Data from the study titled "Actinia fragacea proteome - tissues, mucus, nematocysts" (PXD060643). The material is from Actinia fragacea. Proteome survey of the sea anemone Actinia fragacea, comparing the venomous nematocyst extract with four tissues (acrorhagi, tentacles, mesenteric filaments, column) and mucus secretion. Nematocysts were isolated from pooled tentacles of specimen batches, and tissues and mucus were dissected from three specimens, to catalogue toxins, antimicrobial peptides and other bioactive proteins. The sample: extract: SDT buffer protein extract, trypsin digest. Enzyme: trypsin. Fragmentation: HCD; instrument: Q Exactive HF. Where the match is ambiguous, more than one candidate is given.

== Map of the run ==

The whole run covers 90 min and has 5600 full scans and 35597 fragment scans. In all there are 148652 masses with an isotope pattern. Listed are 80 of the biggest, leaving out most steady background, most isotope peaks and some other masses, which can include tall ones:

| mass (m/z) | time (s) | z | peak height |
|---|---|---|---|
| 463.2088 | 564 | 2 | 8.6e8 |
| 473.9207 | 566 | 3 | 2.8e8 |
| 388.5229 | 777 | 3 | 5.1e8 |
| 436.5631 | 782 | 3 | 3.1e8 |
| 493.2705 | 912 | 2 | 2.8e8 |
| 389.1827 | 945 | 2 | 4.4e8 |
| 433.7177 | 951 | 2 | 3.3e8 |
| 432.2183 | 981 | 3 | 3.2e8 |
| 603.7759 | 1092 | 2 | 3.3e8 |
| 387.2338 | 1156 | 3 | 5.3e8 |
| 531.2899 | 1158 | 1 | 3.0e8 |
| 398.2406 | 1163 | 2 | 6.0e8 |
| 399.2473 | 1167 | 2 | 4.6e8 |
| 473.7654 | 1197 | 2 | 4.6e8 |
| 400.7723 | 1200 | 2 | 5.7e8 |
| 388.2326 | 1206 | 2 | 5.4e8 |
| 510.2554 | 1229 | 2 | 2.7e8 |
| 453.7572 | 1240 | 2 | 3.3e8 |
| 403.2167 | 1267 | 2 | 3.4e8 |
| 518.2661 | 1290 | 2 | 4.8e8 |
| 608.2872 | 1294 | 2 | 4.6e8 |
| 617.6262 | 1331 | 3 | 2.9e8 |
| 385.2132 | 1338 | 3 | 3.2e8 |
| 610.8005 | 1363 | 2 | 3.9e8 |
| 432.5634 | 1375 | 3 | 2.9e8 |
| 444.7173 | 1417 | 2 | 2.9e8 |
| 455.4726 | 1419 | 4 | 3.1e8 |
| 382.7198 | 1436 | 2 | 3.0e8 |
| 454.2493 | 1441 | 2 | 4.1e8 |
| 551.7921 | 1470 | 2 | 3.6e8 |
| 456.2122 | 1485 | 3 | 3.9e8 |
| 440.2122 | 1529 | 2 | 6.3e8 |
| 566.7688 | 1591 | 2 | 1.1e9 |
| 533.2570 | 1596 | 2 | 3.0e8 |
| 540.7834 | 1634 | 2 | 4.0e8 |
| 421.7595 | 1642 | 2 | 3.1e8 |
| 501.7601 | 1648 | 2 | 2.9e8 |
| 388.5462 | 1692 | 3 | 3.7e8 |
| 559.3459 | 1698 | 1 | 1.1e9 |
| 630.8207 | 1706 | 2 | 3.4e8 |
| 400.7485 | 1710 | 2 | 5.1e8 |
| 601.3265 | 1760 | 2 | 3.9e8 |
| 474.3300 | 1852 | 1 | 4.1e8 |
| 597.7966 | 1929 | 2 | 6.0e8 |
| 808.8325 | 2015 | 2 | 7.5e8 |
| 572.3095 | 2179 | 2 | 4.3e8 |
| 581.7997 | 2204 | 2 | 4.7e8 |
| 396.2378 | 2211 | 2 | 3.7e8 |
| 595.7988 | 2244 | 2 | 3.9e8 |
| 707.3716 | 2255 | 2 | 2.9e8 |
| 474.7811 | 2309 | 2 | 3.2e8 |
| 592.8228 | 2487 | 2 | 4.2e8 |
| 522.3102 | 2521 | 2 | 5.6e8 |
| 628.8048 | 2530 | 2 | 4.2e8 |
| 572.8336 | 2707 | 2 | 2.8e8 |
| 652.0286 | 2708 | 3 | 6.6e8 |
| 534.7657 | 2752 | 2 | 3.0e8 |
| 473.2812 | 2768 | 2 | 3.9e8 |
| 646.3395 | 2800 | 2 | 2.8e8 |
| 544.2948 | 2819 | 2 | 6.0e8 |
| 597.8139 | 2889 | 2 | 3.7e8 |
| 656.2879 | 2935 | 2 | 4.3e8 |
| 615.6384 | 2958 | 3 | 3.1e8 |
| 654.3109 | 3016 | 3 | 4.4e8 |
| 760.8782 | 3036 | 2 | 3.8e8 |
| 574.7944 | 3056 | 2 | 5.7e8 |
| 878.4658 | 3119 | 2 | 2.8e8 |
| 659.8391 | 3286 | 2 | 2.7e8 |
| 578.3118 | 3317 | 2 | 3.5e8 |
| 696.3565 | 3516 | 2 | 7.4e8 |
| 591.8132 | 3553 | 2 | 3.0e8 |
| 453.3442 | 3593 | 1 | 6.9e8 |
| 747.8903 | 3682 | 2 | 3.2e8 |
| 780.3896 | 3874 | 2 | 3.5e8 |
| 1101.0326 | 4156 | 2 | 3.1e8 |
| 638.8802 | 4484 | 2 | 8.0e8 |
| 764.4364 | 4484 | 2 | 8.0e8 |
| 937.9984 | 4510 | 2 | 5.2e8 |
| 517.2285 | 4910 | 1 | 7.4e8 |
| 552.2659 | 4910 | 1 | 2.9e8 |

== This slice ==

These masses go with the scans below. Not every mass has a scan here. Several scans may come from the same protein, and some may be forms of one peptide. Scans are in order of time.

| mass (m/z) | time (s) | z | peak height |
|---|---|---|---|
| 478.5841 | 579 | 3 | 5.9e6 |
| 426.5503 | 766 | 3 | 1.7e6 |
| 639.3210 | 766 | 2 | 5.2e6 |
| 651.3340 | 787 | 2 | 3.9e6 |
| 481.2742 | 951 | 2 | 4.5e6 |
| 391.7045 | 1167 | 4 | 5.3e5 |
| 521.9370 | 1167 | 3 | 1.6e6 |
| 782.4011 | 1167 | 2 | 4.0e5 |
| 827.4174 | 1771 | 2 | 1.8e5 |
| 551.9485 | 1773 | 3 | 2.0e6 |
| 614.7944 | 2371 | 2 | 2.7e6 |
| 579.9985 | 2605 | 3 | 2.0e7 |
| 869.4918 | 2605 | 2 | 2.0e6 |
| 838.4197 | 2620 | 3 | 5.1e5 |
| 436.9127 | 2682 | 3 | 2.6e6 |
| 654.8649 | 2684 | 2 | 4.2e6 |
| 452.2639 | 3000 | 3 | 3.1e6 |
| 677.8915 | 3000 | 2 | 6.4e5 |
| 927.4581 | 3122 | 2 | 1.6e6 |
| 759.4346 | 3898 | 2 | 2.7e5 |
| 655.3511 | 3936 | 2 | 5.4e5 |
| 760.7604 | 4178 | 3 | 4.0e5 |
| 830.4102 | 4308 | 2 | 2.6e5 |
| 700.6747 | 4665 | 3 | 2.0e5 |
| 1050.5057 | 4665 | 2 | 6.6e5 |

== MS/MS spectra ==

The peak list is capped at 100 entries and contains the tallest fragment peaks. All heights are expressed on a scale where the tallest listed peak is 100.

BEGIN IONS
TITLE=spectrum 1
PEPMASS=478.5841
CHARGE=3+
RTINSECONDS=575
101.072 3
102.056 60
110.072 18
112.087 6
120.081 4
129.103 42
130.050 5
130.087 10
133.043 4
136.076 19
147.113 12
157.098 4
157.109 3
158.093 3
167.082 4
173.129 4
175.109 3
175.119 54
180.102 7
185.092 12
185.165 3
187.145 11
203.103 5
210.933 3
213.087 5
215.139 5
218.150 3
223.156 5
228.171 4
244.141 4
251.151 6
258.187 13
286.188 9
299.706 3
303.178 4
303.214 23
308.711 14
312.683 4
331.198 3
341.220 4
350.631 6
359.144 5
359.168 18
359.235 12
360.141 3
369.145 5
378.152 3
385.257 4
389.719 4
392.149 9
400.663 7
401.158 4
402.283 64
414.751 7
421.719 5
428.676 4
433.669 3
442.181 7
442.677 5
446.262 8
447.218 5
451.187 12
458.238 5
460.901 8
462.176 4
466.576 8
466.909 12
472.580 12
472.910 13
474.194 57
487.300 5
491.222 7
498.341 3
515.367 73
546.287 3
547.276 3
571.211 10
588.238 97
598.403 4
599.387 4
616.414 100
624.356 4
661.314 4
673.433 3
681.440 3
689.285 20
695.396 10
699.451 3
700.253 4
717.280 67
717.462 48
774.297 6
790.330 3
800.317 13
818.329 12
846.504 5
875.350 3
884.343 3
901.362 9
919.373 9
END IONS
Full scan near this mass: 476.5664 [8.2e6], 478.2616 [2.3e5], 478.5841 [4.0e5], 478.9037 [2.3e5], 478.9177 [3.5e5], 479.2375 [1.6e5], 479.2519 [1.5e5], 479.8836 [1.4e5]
Top candidate: RSDDNETTLVKR, 99%
Assignments: y1 = 175.119, y2 = 303.214, y3 = 402.283, y4 = 515.367, y4^2+ = 258.187, y5 = 616.414, y5^2+ = 308.711, y6 = 717.462, y6^2+ = 359.235, y7 = 846.504, b2 = 244.141, b3 = 359.168, b4 = 474.194, b5 = 588.238, b6 = 717.280, b6^2+ = 359.144, b7 = 818.329, b8 = 919.373, y1-H2O = 157.109, y1-NH3 = 158.093, y2-NH3 = 286.188, y3-NH3 = 385.257, y4-NH3 = 498.341, y5-H2O = 598.403, y5-NH3 = 599.387, y5-H2O^2+ = 299.706, y6-H2O = 699.451, y7-H2O^2+ = 414.751, b5-NH3 = 571.211, b6-NH3 = 700.253, b6-NH3^2+ = 350.631, b7-H2O = 800.317, b7-H2O^2+ = 400.663, b7-NH3^2+ = 401.158, b8-H2O = 901.362, b8-H2O^2+ = 451.187, a6 = 689.285, a7 = 790.330, prec-H2O^3+ = 472.580, prec-NH3^3+ = 472.910, internal TT-CO = 175.109, internal TT-H2O = 185.092, internal TL-CO = 187.145, internal TT = 203.103, internal TL = 215.139, internal VK = 228.171, imm. E = 102.056, imm. R-NH3 = 112.087

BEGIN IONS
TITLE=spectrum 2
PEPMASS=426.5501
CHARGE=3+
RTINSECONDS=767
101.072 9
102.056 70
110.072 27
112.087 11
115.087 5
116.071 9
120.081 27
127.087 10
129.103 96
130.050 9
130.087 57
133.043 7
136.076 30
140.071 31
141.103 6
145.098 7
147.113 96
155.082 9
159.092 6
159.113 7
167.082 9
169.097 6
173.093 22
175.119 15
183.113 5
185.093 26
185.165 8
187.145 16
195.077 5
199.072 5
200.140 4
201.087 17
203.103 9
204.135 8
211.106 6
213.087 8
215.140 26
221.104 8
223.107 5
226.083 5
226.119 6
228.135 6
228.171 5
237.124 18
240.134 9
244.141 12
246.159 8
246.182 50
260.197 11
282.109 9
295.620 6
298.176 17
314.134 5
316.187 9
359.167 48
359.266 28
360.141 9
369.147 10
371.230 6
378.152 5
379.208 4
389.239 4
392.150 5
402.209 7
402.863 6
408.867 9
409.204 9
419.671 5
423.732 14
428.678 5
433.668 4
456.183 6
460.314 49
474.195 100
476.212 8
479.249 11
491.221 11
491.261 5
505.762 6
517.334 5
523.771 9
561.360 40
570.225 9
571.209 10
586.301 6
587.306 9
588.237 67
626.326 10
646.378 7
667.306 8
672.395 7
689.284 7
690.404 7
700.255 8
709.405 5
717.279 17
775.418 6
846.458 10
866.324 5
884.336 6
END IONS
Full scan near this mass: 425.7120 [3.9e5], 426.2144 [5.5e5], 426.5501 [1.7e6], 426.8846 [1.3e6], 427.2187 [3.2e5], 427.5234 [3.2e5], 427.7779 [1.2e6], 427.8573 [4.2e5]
Compared with scan 1, this peptide measures about 156.10 Da lighter. Shared peaks include scan 1's b2, b3, b4, b5 and b6. Shifted by that mass: that scan's y2 to 147.113 (y1 here), y3 to 246.182 (y2 here), y4 to 359.266 (y3 here), y5 to 460.314 (y4 here), y6 to 561.360 (y5 here).
Top candidate: RSDDNETTLVK, 99%
Assignments: y1 = 147.113, y2 = 246.182, y3 = 359.266, y4 = 460.314, y5 = 561.360, y6 = 690.404, b2 = 244.141, b3 = 359.167, b4 = 474.195, b5 = 588.237, b6 = 717.279, y1-H2O = 129.103, y1-NH3 = 130.087, y2-H2O = 228.171, y6-H2O = 672.395, b4-H2O = 456.183, b5-H2O = 570.225, b5-NH3 = 571.209, b6-NH3 = 700.255, a6 = 689.284, internal TTL-H2O = 298.176, internal TTL = 316.187, imm. E = 102.056, imm. R-NH3 = 112.087

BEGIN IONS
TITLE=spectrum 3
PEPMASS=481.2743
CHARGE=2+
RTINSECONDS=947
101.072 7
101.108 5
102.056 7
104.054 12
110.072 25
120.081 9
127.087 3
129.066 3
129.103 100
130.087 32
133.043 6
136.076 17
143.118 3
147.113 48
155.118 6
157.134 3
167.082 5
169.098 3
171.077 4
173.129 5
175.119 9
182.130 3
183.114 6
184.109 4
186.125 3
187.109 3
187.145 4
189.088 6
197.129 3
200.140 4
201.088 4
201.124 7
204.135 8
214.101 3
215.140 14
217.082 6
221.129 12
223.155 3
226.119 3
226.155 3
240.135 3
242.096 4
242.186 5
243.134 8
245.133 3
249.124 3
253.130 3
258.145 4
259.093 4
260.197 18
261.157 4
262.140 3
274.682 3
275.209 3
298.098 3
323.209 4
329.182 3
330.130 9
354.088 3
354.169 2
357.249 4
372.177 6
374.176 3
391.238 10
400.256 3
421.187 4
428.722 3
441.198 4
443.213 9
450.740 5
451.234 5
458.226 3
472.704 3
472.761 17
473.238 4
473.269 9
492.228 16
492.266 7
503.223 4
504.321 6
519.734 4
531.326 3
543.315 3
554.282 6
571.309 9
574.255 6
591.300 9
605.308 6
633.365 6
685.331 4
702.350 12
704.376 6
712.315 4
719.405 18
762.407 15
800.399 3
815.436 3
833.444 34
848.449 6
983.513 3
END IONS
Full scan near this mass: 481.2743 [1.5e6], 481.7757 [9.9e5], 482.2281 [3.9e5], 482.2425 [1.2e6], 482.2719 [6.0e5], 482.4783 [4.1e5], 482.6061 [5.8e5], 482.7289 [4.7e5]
Top candidate: KAEEIMLK, 99%
Assignments: y1 = 147.113, y2 = 260.197, y3 = 391.238, y4 = 504.321, y5 = 633.365, y6 = 762.407, y7 = 833.444, b2 = 200.140, b3 = 329.182, b4 = 458.226, b5 = 571.309, b6 = 702.350, b7 = 815.436, y1-H2O = 129.103, y1-NH3 = 130.087, y2-H2O = 242.186, b2-H2O = 182.130, b2-NH3 = 183.114, b4-NH3 = 441.198, b5-NH3 = 554.282, a1 = 101.108, a5 = 543.315, prec-NH3^2+ = 472.761, internal AEE = 330.130, internal EEI-H2O = 354.169, internal EEI = 372.177, internal EIM = 374.176, internal AEEI = 443.213, imm. E = 102.056, imm. M = 104.054

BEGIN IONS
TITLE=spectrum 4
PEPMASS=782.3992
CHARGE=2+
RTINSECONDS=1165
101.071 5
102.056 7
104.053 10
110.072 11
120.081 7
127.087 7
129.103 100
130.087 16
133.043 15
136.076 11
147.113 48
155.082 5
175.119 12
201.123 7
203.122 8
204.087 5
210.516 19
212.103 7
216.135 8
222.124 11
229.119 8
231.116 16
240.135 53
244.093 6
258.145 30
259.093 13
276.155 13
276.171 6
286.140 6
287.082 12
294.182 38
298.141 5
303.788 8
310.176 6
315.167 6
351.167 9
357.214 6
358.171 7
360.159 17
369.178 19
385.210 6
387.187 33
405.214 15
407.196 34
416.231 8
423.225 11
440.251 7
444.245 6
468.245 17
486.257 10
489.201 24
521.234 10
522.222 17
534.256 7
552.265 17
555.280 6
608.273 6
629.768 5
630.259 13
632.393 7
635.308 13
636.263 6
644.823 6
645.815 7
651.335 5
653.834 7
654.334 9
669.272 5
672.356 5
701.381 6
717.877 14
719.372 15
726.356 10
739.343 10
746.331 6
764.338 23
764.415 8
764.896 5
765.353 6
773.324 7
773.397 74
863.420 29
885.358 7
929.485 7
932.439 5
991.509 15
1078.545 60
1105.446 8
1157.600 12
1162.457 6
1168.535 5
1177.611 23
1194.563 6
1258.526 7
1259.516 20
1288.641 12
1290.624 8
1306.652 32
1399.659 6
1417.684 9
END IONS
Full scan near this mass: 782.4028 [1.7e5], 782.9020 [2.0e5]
Top candidate: EKEVSKVEIDMEK, 99%
Assignments: y1 = 147.113, y2 = 276.155, y3 = 407.196, y4 = 522.222, y5 = 635.308, y6 = 764.338, y7 = 863.420, y8 = 991.509, y9 = 1078.545, y10 = 1177.611, y11 = 1306.652, y11^2+ = 653.834, y12^2+ = 717.877, b2 = 258.145, b3 = 387.187, b4 = 486.257, b6 = 701.381, b8 = 929.485, b10 = 1157.600, b11 = 1288.641, b11^2+ = 644.823, b12 = 1417.684, y1-H2O = 129.103, y1-NH3 = 130.087, y6-H2O = 746.331, b2-H2O = 240.135, b3-H2O = 369.178, b4-H2O = 468.245, b5-H2O = 555.280, b12-H2O = 1399.659, a1 = 102.056, prec-H2O^2+ = 773.397, internal EV-CO = 201.123, internal SK = 216.135, internal EV = 229.119, internal KEV = 357.214, internal IDM = 360.159, internal KEVS = 444.245, internal EIDM = 489.201, imm. M = 104.053, y11^2+ M+1 = 654.334

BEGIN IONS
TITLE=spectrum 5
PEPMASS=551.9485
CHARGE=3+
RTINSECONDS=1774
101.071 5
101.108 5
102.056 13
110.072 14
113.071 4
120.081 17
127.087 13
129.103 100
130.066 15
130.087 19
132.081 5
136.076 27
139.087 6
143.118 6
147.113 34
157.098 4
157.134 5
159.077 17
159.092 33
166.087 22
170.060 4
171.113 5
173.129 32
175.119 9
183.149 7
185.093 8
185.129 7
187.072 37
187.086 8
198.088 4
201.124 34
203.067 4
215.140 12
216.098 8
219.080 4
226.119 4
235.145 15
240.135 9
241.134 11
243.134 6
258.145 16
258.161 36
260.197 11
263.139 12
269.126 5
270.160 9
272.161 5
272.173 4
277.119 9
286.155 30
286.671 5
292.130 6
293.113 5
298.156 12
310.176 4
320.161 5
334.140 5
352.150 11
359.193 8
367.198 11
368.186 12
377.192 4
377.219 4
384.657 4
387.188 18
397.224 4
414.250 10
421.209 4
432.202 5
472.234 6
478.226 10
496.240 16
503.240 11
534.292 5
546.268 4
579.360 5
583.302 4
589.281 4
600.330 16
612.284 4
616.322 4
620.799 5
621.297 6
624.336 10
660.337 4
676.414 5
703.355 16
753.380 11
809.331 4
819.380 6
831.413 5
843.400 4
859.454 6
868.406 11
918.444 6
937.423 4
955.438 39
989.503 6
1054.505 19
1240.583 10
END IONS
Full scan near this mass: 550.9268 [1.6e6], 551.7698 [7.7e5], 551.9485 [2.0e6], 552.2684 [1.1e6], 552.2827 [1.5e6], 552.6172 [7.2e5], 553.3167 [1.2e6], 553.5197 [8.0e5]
Top candidate: VASGVSVVPPTC(+57.02)THDK, 90%
Assignments: y1 = 147.113, y8 = 955.438, y8^2+ = 478.226, y9 = 1054.505, y11 = 1240.583, y11^2+ = 620.799, b2 = 171.113, b3 = 258.145, b7 = 600.330, y1-H2O = 129.103, y1-NH3 = 130.087, y8-H2O = 937.423, y11-NH3^2+ = 612.284, b3-H2O = 240.135, a2 = 143.118, prec-NH3^3+ = 546.268, imm. K = 101.108, imm. H = 110.072, y11^2+ M+1 = 621.297

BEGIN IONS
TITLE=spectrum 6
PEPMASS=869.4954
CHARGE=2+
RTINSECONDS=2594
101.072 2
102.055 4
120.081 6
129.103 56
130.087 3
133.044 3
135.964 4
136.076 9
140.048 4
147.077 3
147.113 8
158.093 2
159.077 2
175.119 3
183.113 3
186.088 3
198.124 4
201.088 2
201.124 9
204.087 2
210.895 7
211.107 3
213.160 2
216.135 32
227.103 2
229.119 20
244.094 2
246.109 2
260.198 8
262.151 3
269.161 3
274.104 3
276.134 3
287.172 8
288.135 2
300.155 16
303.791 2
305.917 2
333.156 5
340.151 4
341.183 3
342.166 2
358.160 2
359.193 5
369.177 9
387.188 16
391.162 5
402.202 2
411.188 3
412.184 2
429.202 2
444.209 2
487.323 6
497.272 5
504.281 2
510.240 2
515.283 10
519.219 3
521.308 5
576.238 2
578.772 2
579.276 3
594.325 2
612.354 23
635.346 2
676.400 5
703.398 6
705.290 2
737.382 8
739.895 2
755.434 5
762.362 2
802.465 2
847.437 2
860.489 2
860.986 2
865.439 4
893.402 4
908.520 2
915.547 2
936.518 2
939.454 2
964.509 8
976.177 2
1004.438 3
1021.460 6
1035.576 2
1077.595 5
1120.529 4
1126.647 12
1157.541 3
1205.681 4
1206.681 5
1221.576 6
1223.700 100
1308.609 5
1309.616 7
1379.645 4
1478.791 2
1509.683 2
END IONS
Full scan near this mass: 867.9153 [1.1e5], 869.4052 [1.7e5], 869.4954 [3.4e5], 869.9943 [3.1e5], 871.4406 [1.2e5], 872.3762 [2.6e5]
Top candidate: IDASKPPNLVTDQVLK, 99%
Assignments: y1 = 147.113, y2 = 260.198, y4 = 487.323, y6 = 703.398, y7 = 802.465, y8 = 915.547, y10 = 1126.647, y11 = 1223.700, y11^2+ = 612.354, y12^2+ = 676.400, y14^2+ = 755.434, b2 = 229.119, b3 = 300.155, b4 = 387.188, b5 = 515.283, b9 = 936.518, b10 = 1035.576, b14 = 1478.791, b14^2+ = 739.895, y1-H2O = 129.103, y1-NH3 = 130.087, y11-H2O = 1205.681, y11-NH3 = 1206.681, b2-H2O = 211.107, b4-H2O = 369.177, b5-H2O = 497.272, b6-H2O = 594.325, a2 = 201.124, a4 = 359.193, a9 = 908.520, prec-H2O^2+ = 860.489, prec-NH3^2+ = 860.986, internal AS = 159.077, internal SK-H2O = 198.124, internal LV = 213.160, internal SK = 216.135, internal DQ = 244.094, internal ASK-H2O = 269.161, internal DAS = 274.104, internal ASK = 287.172, internal VTDQ = 444.209, internal PPNLV = 521.308, imm. Q = 101.072

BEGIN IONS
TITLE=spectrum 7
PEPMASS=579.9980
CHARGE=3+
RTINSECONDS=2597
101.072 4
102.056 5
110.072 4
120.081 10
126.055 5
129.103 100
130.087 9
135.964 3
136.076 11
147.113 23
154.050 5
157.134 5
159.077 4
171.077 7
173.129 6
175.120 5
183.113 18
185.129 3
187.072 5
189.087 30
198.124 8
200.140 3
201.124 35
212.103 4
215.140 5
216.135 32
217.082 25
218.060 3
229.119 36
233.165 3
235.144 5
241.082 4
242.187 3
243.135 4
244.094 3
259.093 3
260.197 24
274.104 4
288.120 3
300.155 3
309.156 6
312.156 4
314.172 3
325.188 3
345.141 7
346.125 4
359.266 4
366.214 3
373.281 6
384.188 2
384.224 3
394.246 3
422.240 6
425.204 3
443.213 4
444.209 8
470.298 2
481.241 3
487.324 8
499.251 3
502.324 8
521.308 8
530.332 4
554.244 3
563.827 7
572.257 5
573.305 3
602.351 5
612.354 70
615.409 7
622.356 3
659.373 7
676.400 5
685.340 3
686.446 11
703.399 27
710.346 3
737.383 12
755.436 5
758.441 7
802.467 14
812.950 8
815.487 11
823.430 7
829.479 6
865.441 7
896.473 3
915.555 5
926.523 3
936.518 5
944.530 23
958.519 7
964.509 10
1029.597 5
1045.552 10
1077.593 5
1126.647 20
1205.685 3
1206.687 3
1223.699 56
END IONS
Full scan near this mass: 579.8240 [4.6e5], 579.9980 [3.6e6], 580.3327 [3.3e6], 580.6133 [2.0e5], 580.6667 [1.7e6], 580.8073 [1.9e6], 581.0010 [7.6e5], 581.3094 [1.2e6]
The same neutral mass as scan 6, at another charge and at about the same time. Recurring here: that scan's y6, y7, y8, y10, y11, y11^2+, y12^2+ and y14^2+.
Top candidate: IDASKPPNLVTDQVLK, 99%
Assignments: y1 = 147.113, y2 = 260.197, y3 = 359.266, y4 = 487.324, y5 = 602.351, y6 = 703.399, y7 = 802.467, y8 = 915.555, y9 = 1029.597, y10 = 1126.647, y10^2+ = 563.827, y11 = 1223.699, y11^2+ = 612.354, y12^2+ = 676.400, y14^2+ = 755.436, y15^2+ = 812.950, b2 = 229.119, b3 = 300.155, b8 = 823.430, b9 = 936.518, y1-H2O = 129.103, y1-NH3 = 130.087, y2-H2O = 242.187, y4-NH3 = 470.298, y11-H2O = 1205.685, a2 = 201.124, internal AS = 159.077, internal DA = 187.072, internal TD-CO = 189.087, internal SK-H2O = 198.124, internal PN = 212.103, internal SK = 216.135, internal TD = 217.082, internal DQ = 244.094, internal DAS = 274.104, internal PPN = 309.156, internal PNL = 325.188, internal TDQ = 345.141, internal ASKP = 384.224, internal PPNL = 422.240, internal VTDQ = 444.209, internal PPNLV = 521.308, internal PPNLVT = 622.356, imm. Q = 101.072, y11-H2O M+1 = 1206.687

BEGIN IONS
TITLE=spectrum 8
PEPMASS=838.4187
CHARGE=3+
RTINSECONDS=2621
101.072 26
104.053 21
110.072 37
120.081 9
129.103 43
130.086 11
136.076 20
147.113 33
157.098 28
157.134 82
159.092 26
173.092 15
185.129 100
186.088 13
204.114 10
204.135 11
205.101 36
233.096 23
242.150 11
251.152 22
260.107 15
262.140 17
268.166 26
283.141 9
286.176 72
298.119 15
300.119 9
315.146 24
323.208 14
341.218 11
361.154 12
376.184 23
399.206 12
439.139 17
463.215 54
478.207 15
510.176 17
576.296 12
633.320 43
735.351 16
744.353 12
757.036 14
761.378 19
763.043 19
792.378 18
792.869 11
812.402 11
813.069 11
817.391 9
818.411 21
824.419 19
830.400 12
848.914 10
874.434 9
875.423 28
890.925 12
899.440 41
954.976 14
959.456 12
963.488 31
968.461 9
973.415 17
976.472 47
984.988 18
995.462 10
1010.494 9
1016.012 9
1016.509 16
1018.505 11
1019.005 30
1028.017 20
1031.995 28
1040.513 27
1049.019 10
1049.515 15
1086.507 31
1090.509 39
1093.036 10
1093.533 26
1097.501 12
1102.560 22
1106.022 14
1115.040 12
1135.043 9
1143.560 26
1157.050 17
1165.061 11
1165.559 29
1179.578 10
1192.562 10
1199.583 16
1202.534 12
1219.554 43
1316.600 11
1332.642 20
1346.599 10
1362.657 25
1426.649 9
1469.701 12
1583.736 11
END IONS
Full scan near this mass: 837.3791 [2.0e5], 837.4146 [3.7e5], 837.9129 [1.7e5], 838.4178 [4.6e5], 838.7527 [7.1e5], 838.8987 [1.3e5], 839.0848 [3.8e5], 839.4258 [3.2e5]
Top candidate: unassigned

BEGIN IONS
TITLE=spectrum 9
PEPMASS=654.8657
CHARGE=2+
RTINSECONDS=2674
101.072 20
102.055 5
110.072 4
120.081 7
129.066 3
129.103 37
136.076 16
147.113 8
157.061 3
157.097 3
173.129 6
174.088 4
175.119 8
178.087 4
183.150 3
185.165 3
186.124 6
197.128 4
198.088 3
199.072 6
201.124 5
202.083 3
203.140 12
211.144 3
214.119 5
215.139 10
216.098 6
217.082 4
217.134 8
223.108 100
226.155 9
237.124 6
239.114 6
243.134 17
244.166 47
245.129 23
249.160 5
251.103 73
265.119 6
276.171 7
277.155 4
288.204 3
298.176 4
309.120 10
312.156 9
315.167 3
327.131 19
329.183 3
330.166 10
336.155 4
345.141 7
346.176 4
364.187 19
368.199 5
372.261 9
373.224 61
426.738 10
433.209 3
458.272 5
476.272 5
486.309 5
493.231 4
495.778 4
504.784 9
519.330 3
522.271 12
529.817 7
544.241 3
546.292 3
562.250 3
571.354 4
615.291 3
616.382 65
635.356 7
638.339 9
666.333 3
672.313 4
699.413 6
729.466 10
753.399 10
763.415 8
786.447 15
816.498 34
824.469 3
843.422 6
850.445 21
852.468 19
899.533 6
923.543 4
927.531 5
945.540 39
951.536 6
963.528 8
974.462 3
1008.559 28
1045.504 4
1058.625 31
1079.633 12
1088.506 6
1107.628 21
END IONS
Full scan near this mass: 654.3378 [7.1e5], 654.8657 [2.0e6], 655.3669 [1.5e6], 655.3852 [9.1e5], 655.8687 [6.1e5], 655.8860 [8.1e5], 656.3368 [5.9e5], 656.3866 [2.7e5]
Top candidate: SYLESLPFKPK, 99%
Assignments: y1 = 147.113, y2 = 244.166, y3 = 372.261, y4 = 519.330, y5 = 616.382, y6 = 729.466, y7 = 816.498, y8 = 945.540, y9 = 1058.625, y9^2+ = 529.817, b2 = 251.103, b3 = 364.187, b4 = 493.231, y1-H2O = 129.103, y2-H2O = 226.155, y8-H2O = 927.531, b3-H2O = 346.176, b5-H2O = 562.250, a2 = 223.108, internal SL-CO = 173.129, internal LP-CO = 183.150, internal ES-H2O = 199.072, internal SL = 201.124, internal LP = 211.144, internal LE-CO = 215.139, internal ES = 217.082, internal PF-CO = 217.134, internal LE = 243.134, internal PF = 245.129, internal YL-CO = 249.160, internal FK = 276.171, internal YL = 277.155, internal SLP = 298.176, internal LES-H2O = 312.156, internal LES = 330.166, internal PFK = 373.224, internal LPFK = 486.309, imm. E = 102.055, imm. F = 120.081, imm. Y = 136.076

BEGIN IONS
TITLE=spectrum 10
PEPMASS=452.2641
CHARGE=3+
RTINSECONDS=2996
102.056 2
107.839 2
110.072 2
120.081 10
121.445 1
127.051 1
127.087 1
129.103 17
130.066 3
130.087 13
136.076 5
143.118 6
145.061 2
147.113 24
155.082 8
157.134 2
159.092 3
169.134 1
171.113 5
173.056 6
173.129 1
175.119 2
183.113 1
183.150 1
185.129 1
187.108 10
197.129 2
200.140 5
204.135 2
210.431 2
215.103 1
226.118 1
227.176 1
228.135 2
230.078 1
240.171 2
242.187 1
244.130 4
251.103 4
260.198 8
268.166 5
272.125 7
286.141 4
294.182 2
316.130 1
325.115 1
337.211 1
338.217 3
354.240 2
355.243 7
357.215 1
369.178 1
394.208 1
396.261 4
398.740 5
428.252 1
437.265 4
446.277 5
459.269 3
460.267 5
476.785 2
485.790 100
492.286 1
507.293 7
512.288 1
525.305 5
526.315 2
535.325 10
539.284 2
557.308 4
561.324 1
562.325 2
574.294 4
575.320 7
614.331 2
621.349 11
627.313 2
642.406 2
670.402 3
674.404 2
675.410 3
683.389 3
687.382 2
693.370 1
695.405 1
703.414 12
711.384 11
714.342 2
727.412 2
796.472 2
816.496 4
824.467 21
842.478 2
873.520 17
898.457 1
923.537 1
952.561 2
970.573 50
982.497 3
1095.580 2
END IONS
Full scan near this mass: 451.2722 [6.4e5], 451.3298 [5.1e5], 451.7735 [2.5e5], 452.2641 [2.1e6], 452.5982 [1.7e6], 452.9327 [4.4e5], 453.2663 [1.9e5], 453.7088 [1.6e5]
Top candidate: VGDIPGIKEWIK, 99%
Assignments: y1 = 147.113, y2 = 260.198, y3 = 446.277, y4 = 575.320, y5 = 703.414, y6 = 816.496, y7 = 873.520, y7^2+ = 437.265, y8 = 970.573, y8^2+ = 485.790, b3 = 272.125, b6 = 539.284, b10 = 1095.580, y1-NH3 = 130.087, y2-H2O = 242.187, y4-H2O = 557.308, y8-H2O = 952.561, y8-H2O^2+ = 476.785, a2 = 129.103, a3 = 244.130, internal PG-CO = 127.087, internal GI-CO = 143.118, internal GD-CO = 145.061, internal PG = 155.082, internal GI = 171.113, internal GD = 173.056, internal IPG = 268.166, internal GDI = 286.141, internal EW = 316.130, internal PGIK = 396.261, internal GIKE = 428.252, internal PGIKE = 525.305, internal PGIKEW = 711.384, imm. E = 102.056, imm. W = 159.092

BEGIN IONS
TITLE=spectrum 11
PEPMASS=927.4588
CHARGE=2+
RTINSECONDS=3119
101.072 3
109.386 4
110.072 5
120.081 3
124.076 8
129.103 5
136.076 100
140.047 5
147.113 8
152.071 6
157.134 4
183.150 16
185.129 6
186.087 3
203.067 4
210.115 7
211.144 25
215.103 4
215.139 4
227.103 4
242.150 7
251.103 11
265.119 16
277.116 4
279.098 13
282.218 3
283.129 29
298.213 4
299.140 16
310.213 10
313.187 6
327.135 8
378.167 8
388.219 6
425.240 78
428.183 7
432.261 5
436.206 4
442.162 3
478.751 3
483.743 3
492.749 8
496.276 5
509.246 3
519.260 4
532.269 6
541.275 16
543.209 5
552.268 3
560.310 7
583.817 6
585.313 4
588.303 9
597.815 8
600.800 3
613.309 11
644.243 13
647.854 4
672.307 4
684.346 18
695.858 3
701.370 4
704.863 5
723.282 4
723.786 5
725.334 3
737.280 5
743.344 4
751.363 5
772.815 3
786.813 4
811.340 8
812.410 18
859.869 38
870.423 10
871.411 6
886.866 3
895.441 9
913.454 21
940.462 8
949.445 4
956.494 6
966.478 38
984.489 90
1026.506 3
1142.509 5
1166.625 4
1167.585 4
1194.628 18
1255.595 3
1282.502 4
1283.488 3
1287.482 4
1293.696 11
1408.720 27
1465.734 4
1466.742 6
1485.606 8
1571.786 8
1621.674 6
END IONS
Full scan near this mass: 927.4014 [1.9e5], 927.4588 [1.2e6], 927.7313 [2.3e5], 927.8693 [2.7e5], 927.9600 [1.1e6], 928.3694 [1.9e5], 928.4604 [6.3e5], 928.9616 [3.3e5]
Top candidate: LQAYHAQTAPLVDYYT, 99%
Assignments: y2 = 283.129, y7 = 870.423, b2 = 242.150, b3 = 313.187, b5 = 613.309, b6 = 684.346, b7 = 812.410, b8 = 913.454, b9 = 984.489, b9^2+ = 492.749, b10^2+ = 541.275, b11 = 1194.628, b11^2+ = 597.815, b12 = 1293.696, b13 = 1408.720, b13^2+ = 704.863, b14 = 1571.786, y2-H2O = 265.119, y3-H2O = 428.183, y4-H2O = 543.209, b8-H2O = 895.441, b9-H2O = 966.478, b9-H2O^2+ = 483.743, b10-H2O^2+ = 532.269, b13-H2O^2+ = 695.858, a5 = 585.313, a9 = 956.494, a11 = 1166.625, internal PL-CO = 183.150, internal PL = 211.144, internal VD = 215.103, internal DY-CO = 251.103, internal DY = 279.098, internal YY-CO = 299.140, internal PLV = 310.213, internal YY = 327.135, internal VDY = 378.167, internal PLVD = 425.240, internal DYY = 442.162, internal PLVDY = 588.303, internal PLVDYY = 751.363, imm. Q = 101.072, imm. H = 110.072, imm. Y = 136.076

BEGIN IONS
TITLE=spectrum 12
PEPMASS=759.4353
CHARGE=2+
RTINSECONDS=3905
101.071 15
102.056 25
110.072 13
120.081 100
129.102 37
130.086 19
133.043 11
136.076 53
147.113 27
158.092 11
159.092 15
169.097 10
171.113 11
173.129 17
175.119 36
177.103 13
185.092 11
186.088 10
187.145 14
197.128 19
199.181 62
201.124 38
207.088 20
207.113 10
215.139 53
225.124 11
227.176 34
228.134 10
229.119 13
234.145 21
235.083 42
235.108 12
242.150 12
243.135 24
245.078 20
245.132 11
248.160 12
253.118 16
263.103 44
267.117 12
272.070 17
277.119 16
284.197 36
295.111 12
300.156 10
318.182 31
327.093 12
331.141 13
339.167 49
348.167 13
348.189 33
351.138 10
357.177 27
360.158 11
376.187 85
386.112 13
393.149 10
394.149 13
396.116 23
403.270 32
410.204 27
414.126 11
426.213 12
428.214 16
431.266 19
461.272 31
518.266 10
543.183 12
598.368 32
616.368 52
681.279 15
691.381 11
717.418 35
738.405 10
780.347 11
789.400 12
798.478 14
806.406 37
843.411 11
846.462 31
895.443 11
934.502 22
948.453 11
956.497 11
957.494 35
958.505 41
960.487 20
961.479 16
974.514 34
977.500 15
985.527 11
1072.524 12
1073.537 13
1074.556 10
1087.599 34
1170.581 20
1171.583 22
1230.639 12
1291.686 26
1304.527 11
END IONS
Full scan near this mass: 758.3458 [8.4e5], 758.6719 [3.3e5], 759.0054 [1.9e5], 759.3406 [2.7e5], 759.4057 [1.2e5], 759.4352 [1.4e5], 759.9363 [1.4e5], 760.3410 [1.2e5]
Top candidate: LLGFLQETPSALTK, 99%
Assignments: y1 = 147.113, y2 = 248.160, y6 = 616.368, y7 = 717.418, y8 = 846.462, y9 = 974.514, y10 = 1087.599, y12 = 1291.686, b2 = 227.176, b3 = 284.197, b4 = 431.266, y1-H2O = 129.102, y1-NH3 = 130.086, y9-H2O = 956.497, y9-NH3 = 957.494, a2 = 199.181, a4 = 403.270, internal LGF = 318.182, internal TPSA = 357.177, internal FLQE = 518.266, imm. Q = 101.071, imm. E = 102.056, imm. F = 120.081, y9-NH3 M+1 = 958.505

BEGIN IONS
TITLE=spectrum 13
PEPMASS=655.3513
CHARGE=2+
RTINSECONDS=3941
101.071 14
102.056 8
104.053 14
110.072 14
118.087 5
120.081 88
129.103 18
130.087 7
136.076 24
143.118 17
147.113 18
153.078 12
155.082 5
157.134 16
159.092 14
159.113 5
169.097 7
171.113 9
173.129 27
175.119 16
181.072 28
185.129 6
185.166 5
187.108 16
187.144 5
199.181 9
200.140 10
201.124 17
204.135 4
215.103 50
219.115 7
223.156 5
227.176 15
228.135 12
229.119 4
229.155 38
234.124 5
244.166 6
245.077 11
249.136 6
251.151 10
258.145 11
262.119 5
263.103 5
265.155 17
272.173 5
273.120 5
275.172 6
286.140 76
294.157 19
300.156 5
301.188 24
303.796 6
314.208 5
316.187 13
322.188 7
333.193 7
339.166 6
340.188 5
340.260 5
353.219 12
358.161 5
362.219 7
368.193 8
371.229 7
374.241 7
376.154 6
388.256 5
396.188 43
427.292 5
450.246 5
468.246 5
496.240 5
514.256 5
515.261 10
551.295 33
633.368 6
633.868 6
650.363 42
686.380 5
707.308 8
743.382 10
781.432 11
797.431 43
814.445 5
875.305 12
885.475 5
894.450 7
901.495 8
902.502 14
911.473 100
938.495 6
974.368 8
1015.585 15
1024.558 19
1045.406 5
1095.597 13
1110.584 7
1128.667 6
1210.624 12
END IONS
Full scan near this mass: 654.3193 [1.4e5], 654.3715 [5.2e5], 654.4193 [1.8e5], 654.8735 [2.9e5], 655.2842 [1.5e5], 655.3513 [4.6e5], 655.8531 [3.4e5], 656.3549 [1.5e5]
Top candidate: VDAINFVTQFR, 99%
Assignments: y1 = 175.119, y2 = 322.188, y3 = 450.246, y4 = 551.295, y5 = 650.363, y6 = 797.431, y7 = 911.473, y8 = 1024.558, y9 = 1095.597, y10 = 1210.624, b2 = 215.103, b3 = 286.140, y7-NH3 = 894.450, b5-NH3 = 496.240, a2 = 187.108, a3 = 258.145, internal DAI = 300.156, imm. Q = 101.071, imm. F = 120.081

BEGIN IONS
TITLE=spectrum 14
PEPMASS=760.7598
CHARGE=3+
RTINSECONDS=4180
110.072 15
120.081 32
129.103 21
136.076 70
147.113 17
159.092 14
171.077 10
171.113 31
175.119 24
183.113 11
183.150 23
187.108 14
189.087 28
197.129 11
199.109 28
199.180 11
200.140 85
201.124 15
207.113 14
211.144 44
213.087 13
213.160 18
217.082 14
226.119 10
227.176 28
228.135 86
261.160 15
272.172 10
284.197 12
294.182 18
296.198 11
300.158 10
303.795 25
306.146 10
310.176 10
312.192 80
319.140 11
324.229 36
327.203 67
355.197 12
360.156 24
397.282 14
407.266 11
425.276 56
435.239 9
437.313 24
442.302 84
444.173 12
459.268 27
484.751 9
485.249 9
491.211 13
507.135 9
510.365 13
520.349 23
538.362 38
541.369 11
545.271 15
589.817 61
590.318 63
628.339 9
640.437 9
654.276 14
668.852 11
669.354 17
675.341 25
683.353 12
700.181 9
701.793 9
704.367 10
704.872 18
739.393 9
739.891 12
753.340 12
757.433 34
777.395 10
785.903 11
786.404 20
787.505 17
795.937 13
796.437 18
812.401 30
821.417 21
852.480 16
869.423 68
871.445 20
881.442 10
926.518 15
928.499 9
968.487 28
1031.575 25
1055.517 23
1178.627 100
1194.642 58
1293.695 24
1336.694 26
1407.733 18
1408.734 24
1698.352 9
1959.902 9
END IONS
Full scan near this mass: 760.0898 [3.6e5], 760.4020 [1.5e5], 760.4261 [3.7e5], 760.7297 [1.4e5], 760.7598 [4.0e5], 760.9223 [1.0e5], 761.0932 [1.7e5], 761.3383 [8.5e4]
Top candidate: TPLLLVAYAGTPLVGHTDNLGR at M+2, 99%
Assignments: y1 = 175.119, y4 = 459.268, y6 = 675.341, y7 = 812.401, y8 = 869.423, y9 = 968.487, y9^2+ = 484.751, y11 = 1178.627, y11^2+ = 589.817, y13 = 1336.694, y13^2+ = 668.852, y14 = 1407.733, y14^2+ = 704.367, y15^2+ = 785.903, y16^2+ = 821.417, b2 = 199.109, b3 = 312.192, b4 = 425.276, b5 = 538.362, y15-NH3^2+ = 777.395, y20-H2O^2+ = 1031.575, b3-H2O = 294.182, b4-H2O = 407.266, b5-H2O = 520.349, a2 = 171.113, a3 = 284.197, a4 = 397.282, a5 = 510.365, internal AYA = 306.146, internal PLL = 324.229, internal PLLL = 437.313, imm. H = 110.072, imm. Y = 136.076, y9^2+ M+1 = 485.249, y11^2+ M+1 = 590.318, y13^2+ M+1 = 669.354, y14^2+ M+1 = 704.872, y15^2+ M+1 = 786.404, y14 M+1 = 1408.734

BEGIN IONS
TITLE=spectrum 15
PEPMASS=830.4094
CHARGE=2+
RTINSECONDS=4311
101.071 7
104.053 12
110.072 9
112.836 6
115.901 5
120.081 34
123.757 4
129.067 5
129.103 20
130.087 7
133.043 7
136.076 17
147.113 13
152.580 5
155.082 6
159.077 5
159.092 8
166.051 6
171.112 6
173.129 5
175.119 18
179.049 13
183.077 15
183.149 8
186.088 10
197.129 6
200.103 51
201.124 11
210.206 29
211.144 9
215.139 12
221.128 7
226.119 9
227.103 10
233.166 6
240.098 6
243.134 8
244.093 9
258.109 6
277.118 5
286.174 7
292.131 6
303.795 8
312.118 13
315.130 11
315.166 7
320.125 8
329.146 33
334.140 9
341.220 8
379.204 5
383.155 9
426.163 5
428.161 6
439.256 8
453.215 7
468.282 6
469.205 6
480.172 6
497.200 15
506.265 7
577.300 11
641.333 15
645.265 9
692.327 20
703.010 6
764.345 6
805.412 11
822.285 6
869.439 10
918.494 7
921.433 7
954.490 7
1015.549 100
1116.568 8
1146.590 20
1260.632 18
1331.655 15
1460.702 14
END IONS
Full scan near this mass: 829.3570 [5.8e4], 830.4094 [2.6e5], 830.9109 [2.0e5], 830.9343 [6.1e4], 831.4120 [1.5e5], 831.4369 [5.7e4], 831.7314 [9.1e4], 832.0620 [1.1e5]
Top candidate: AQEANMPLLDAMLDK, 99%
Assignments: y1 = 147.113, y4 = 506.265, y5 = 577.300, y6 = 692.327, y7 = 805.412, y8 = 918.494, y9 = 1015.549, y10 = 1146.590, y11 = 1260.632, y13 = 1460.702, b2 = 200.103, b3 = 329.146, b6 = 645.265, y1-H2O = 129.103, y1-NH3 = 130.087, b2-NH3 = 183.077, b3-NH3 = 312.118, b4-NH3 = 383.155, b5-NH3 = 497.200, internal PL-CO = 183.149, internal AN = 186.088, internal PL = 211.144, internal QE-H2O = 240.098, internal QE = 258.109, internal EAN = 315.130, internal PLLD = 439.256, internal PLLDAM = 641.333, imm. Q = 101.071, imm. M = 104.053

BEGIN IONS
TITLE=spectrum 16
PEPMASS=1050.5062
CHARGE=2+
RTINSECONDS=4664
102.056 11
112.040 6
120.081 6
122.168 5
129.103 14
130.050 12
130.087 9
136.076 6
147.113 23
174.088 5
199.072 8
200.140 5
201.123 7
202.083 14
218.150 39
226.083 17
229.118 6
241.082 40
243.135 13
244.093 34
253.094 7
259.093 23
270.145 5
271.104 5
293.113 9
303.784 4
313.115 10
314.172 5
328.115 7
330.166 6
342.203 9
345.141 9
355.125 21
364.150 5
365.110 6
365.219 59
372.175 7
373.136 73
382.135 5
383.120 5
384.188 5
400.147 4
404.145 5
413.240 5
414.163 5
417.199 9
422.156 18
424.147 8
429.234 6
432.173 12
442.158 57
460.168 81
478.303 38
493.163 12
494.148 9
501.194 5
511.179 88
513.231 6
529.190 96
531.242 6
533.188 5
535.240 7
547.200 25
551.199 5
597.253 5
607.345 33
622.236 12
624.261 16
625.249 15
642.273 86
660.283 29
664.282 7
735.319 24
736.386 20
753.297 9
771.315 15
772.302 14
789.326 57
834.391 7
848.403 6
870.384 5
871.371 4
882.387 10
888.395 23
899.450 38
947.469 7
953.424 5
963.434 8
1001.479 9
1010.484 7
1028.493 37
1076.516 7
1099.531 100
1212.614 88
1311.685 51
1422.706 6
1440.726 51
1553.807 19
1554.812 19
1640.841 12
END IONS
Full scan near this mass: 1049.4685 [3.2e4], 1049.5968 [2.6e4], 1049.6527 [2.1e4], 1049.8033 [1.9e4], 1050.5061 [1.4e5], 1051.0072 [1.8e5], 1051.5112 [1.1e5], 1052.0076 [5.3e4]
Top candidate: (+42.01)-SENSSLEVIAEYEELFAK, 99%
Assignments: y1 = 147.113, y2 = 218.150, y3 = 365.219, y4 = 478.303, y5 = 607.345, y6 = 736.386, y7 = 899.450, y8 = 1028.493, y9 = 1099.531, y10 = 1212.614, y11 = 1311.685, y12 = 1440.726, y13 = 1553.807, y14 = 1640.841, b1 = 130.050, b2 = 259.093, b3 = 373.136, b4 = 460.168, b5 = 547.200, b6 = 660.283, b7 = 789.326, b8 = 888.395, b9 = 1001.479, y1-H2O = 129.103, y1-NH3 = 130.087, y2-H2O = 200.140, y2-NH3 = 201.123, y8-H2O = 1010.484, y12-H2O = 1422.706, b2-H2O = 241.082, b3-H2O = 355.125, b4-H2O = 442.158, b5-H2O = 529.190, b6-H2O = 642.273, b7-H2O = 771.315, b7-NH3 = 772.302, b8-H2O = 870.384, b8-NH3 = 871.371, a1 = 102.056, a3 = 345.141, a4 = 432.173, internal NS-CO = 174.088, internal NS = 202.083, internal EN-H2O = 226.083, internal EV = 229.118, internal LE = 243.135, internal EN = 244.093, internal EY = 293.113, internal IAE = 314.172, internal SLE = 330.166, internal LEV = 342.203, internal AEY = 364.150, internal EEL = 372.175, internal EYE-H2O = 404.145, internal EVIA = 413.240, internal SSLE = 417.199, internal EYE = 422.156, internal SLEV = 429.234, internal YEEL = 535.240, internal EYEE = 551.199, imm. F = 120.081, imm. Y = 136.076, y13 M+1 = 1554.812

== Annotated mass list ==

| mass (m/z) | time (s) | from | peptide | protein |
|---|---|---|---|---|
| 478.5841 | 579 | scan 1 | RSDDNETTLVKR | Adenylate kinase (A0A6P8IJK9) |
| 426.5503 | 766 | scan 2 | RSDDNETTLVK | Adenylate kinase (A0A6P8IJK9) |
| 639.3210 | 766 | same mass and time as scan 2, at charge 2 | RSDDNETTLVK | Adenylate kinase (A0A6P8IJK9) |
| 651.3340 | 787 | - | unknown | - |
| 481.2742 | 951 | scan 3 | KAEEIMLK | Anoctamin (A0A6P8IJN5) |
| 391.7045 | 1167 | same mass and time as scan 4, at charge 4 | EKEVSKVEIDMEK | Copper transport protein ATOX1 (A0A6P8J5W7) |
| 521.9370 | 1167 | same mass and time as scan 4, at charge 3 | EKEVSKVEIDMEK | Copper transport protein ATOX1 (A0A6P8J5W7) |
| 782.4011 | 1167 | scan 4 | EKEVSKVEIDMEK | Copper transport protein ATOX1 (A0A6P8J5W7) |
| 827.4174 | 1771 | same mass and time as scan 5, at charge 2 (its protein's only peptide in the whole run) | VASGVSVVPPTC(+57.02)THDK | Uncharacterized protein LOC116306618 (A0A6P8IYI2) (rests on one peptide) |
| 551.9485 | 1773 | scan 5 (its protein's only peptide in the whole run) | VASGVSVVPPTC(+57.02)THDK | Uncharacterized protein LOC116306618 (A0A6P8IYI2) (rests on one peptide) |
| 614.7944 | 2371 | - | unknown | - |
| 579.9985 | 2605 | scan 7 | IDASKPPNLVTDQVLK | Adenylate kinase (A0A6P8IJK9) |
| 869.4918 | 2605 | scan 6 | IDASKPPNLVTDQVLK | Adenylate kinase (A0A6P8IJK9) |
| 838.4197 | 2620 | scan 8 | unknown | - |
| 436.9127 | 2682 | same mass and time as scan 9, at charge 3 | SYLESLPFKPK | Mitogen-activated protein kinase (A0A6P8H7T1) |
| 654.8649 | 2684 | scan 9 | SYLESLPFKPK | Mitogen-activated protein kinase (A0A6P8H7T1) |
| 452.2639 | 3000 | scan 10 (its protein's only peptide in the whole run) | VGDIPGIKEWIK | glutathione transferase (A0A6P8HD41) (rests on one peptide) |
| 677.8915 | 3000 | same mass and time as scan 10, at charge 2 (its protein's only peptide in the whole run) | VGDIPGIKEWIK | glutathione transferase (A0A6P8HD41) (rests on one peptide) |
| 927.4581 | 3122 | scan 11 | LQAYHAQTAPLVDYYT | Adenylate kinase (A0A6P8IJK9) |
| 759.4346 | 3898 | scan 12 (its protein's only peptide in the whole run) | LLGFLQETPSALTK | Centromere/kinetochore protein zw10 homolog (A0A6P8I2Z6) (rests on one peptide) |
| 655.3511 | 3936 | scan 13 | VDAINFVTQFR | Anoctamin (A0A6P8IJN5) |
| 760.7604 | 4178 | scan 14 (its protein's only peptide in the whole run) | TPLLLVAYAGTPLVGHTDNLGR at M+2 | Pyridoxal-dependent decarboxylase domain-containing protein 2 (A0A6P8ILH5) (rests on one peptide) |
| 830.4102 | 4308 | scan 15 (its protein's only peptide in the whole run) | AQEANMPLLDAMLDK | Alpha-aminoadipic semialdehyde synthase, mitochondrial-like (A0A6P8GZJ6) (rests on one peptide) |
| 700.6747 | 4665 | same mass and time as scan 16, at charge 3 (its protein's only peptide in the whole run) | (+42.01)-SENSSLEVIAEYEELFAK | RNA guanine-N7 methyltransferase activating subunit-like (A0A6P8HE04) (rests on one peptide) |
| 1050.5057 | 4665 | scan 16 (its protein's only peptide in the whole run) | (+42.01)-SENSSLEVIAEYEELFAK | RNA guanine-N7 methyltransferase activating subunit-like (A0A6P8HE04) (rests on one peptide) |

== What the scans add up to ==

- Scans 1, 2, 6, 7 and 11: 4 peptides of Adenylate kinase (LOC116301898, A0A6P8IJK9, Actinia tenebrosa). These scans cover residues 199-226 and 234-249 of its 263 residues.
- Scans 3 and 13: 2 peptides of Anoctamin (LOC116301915, A0A6P8IJN5, Actinia tenebrosa). These scans cover residues 228-235 and 790-800 of its 978 residues.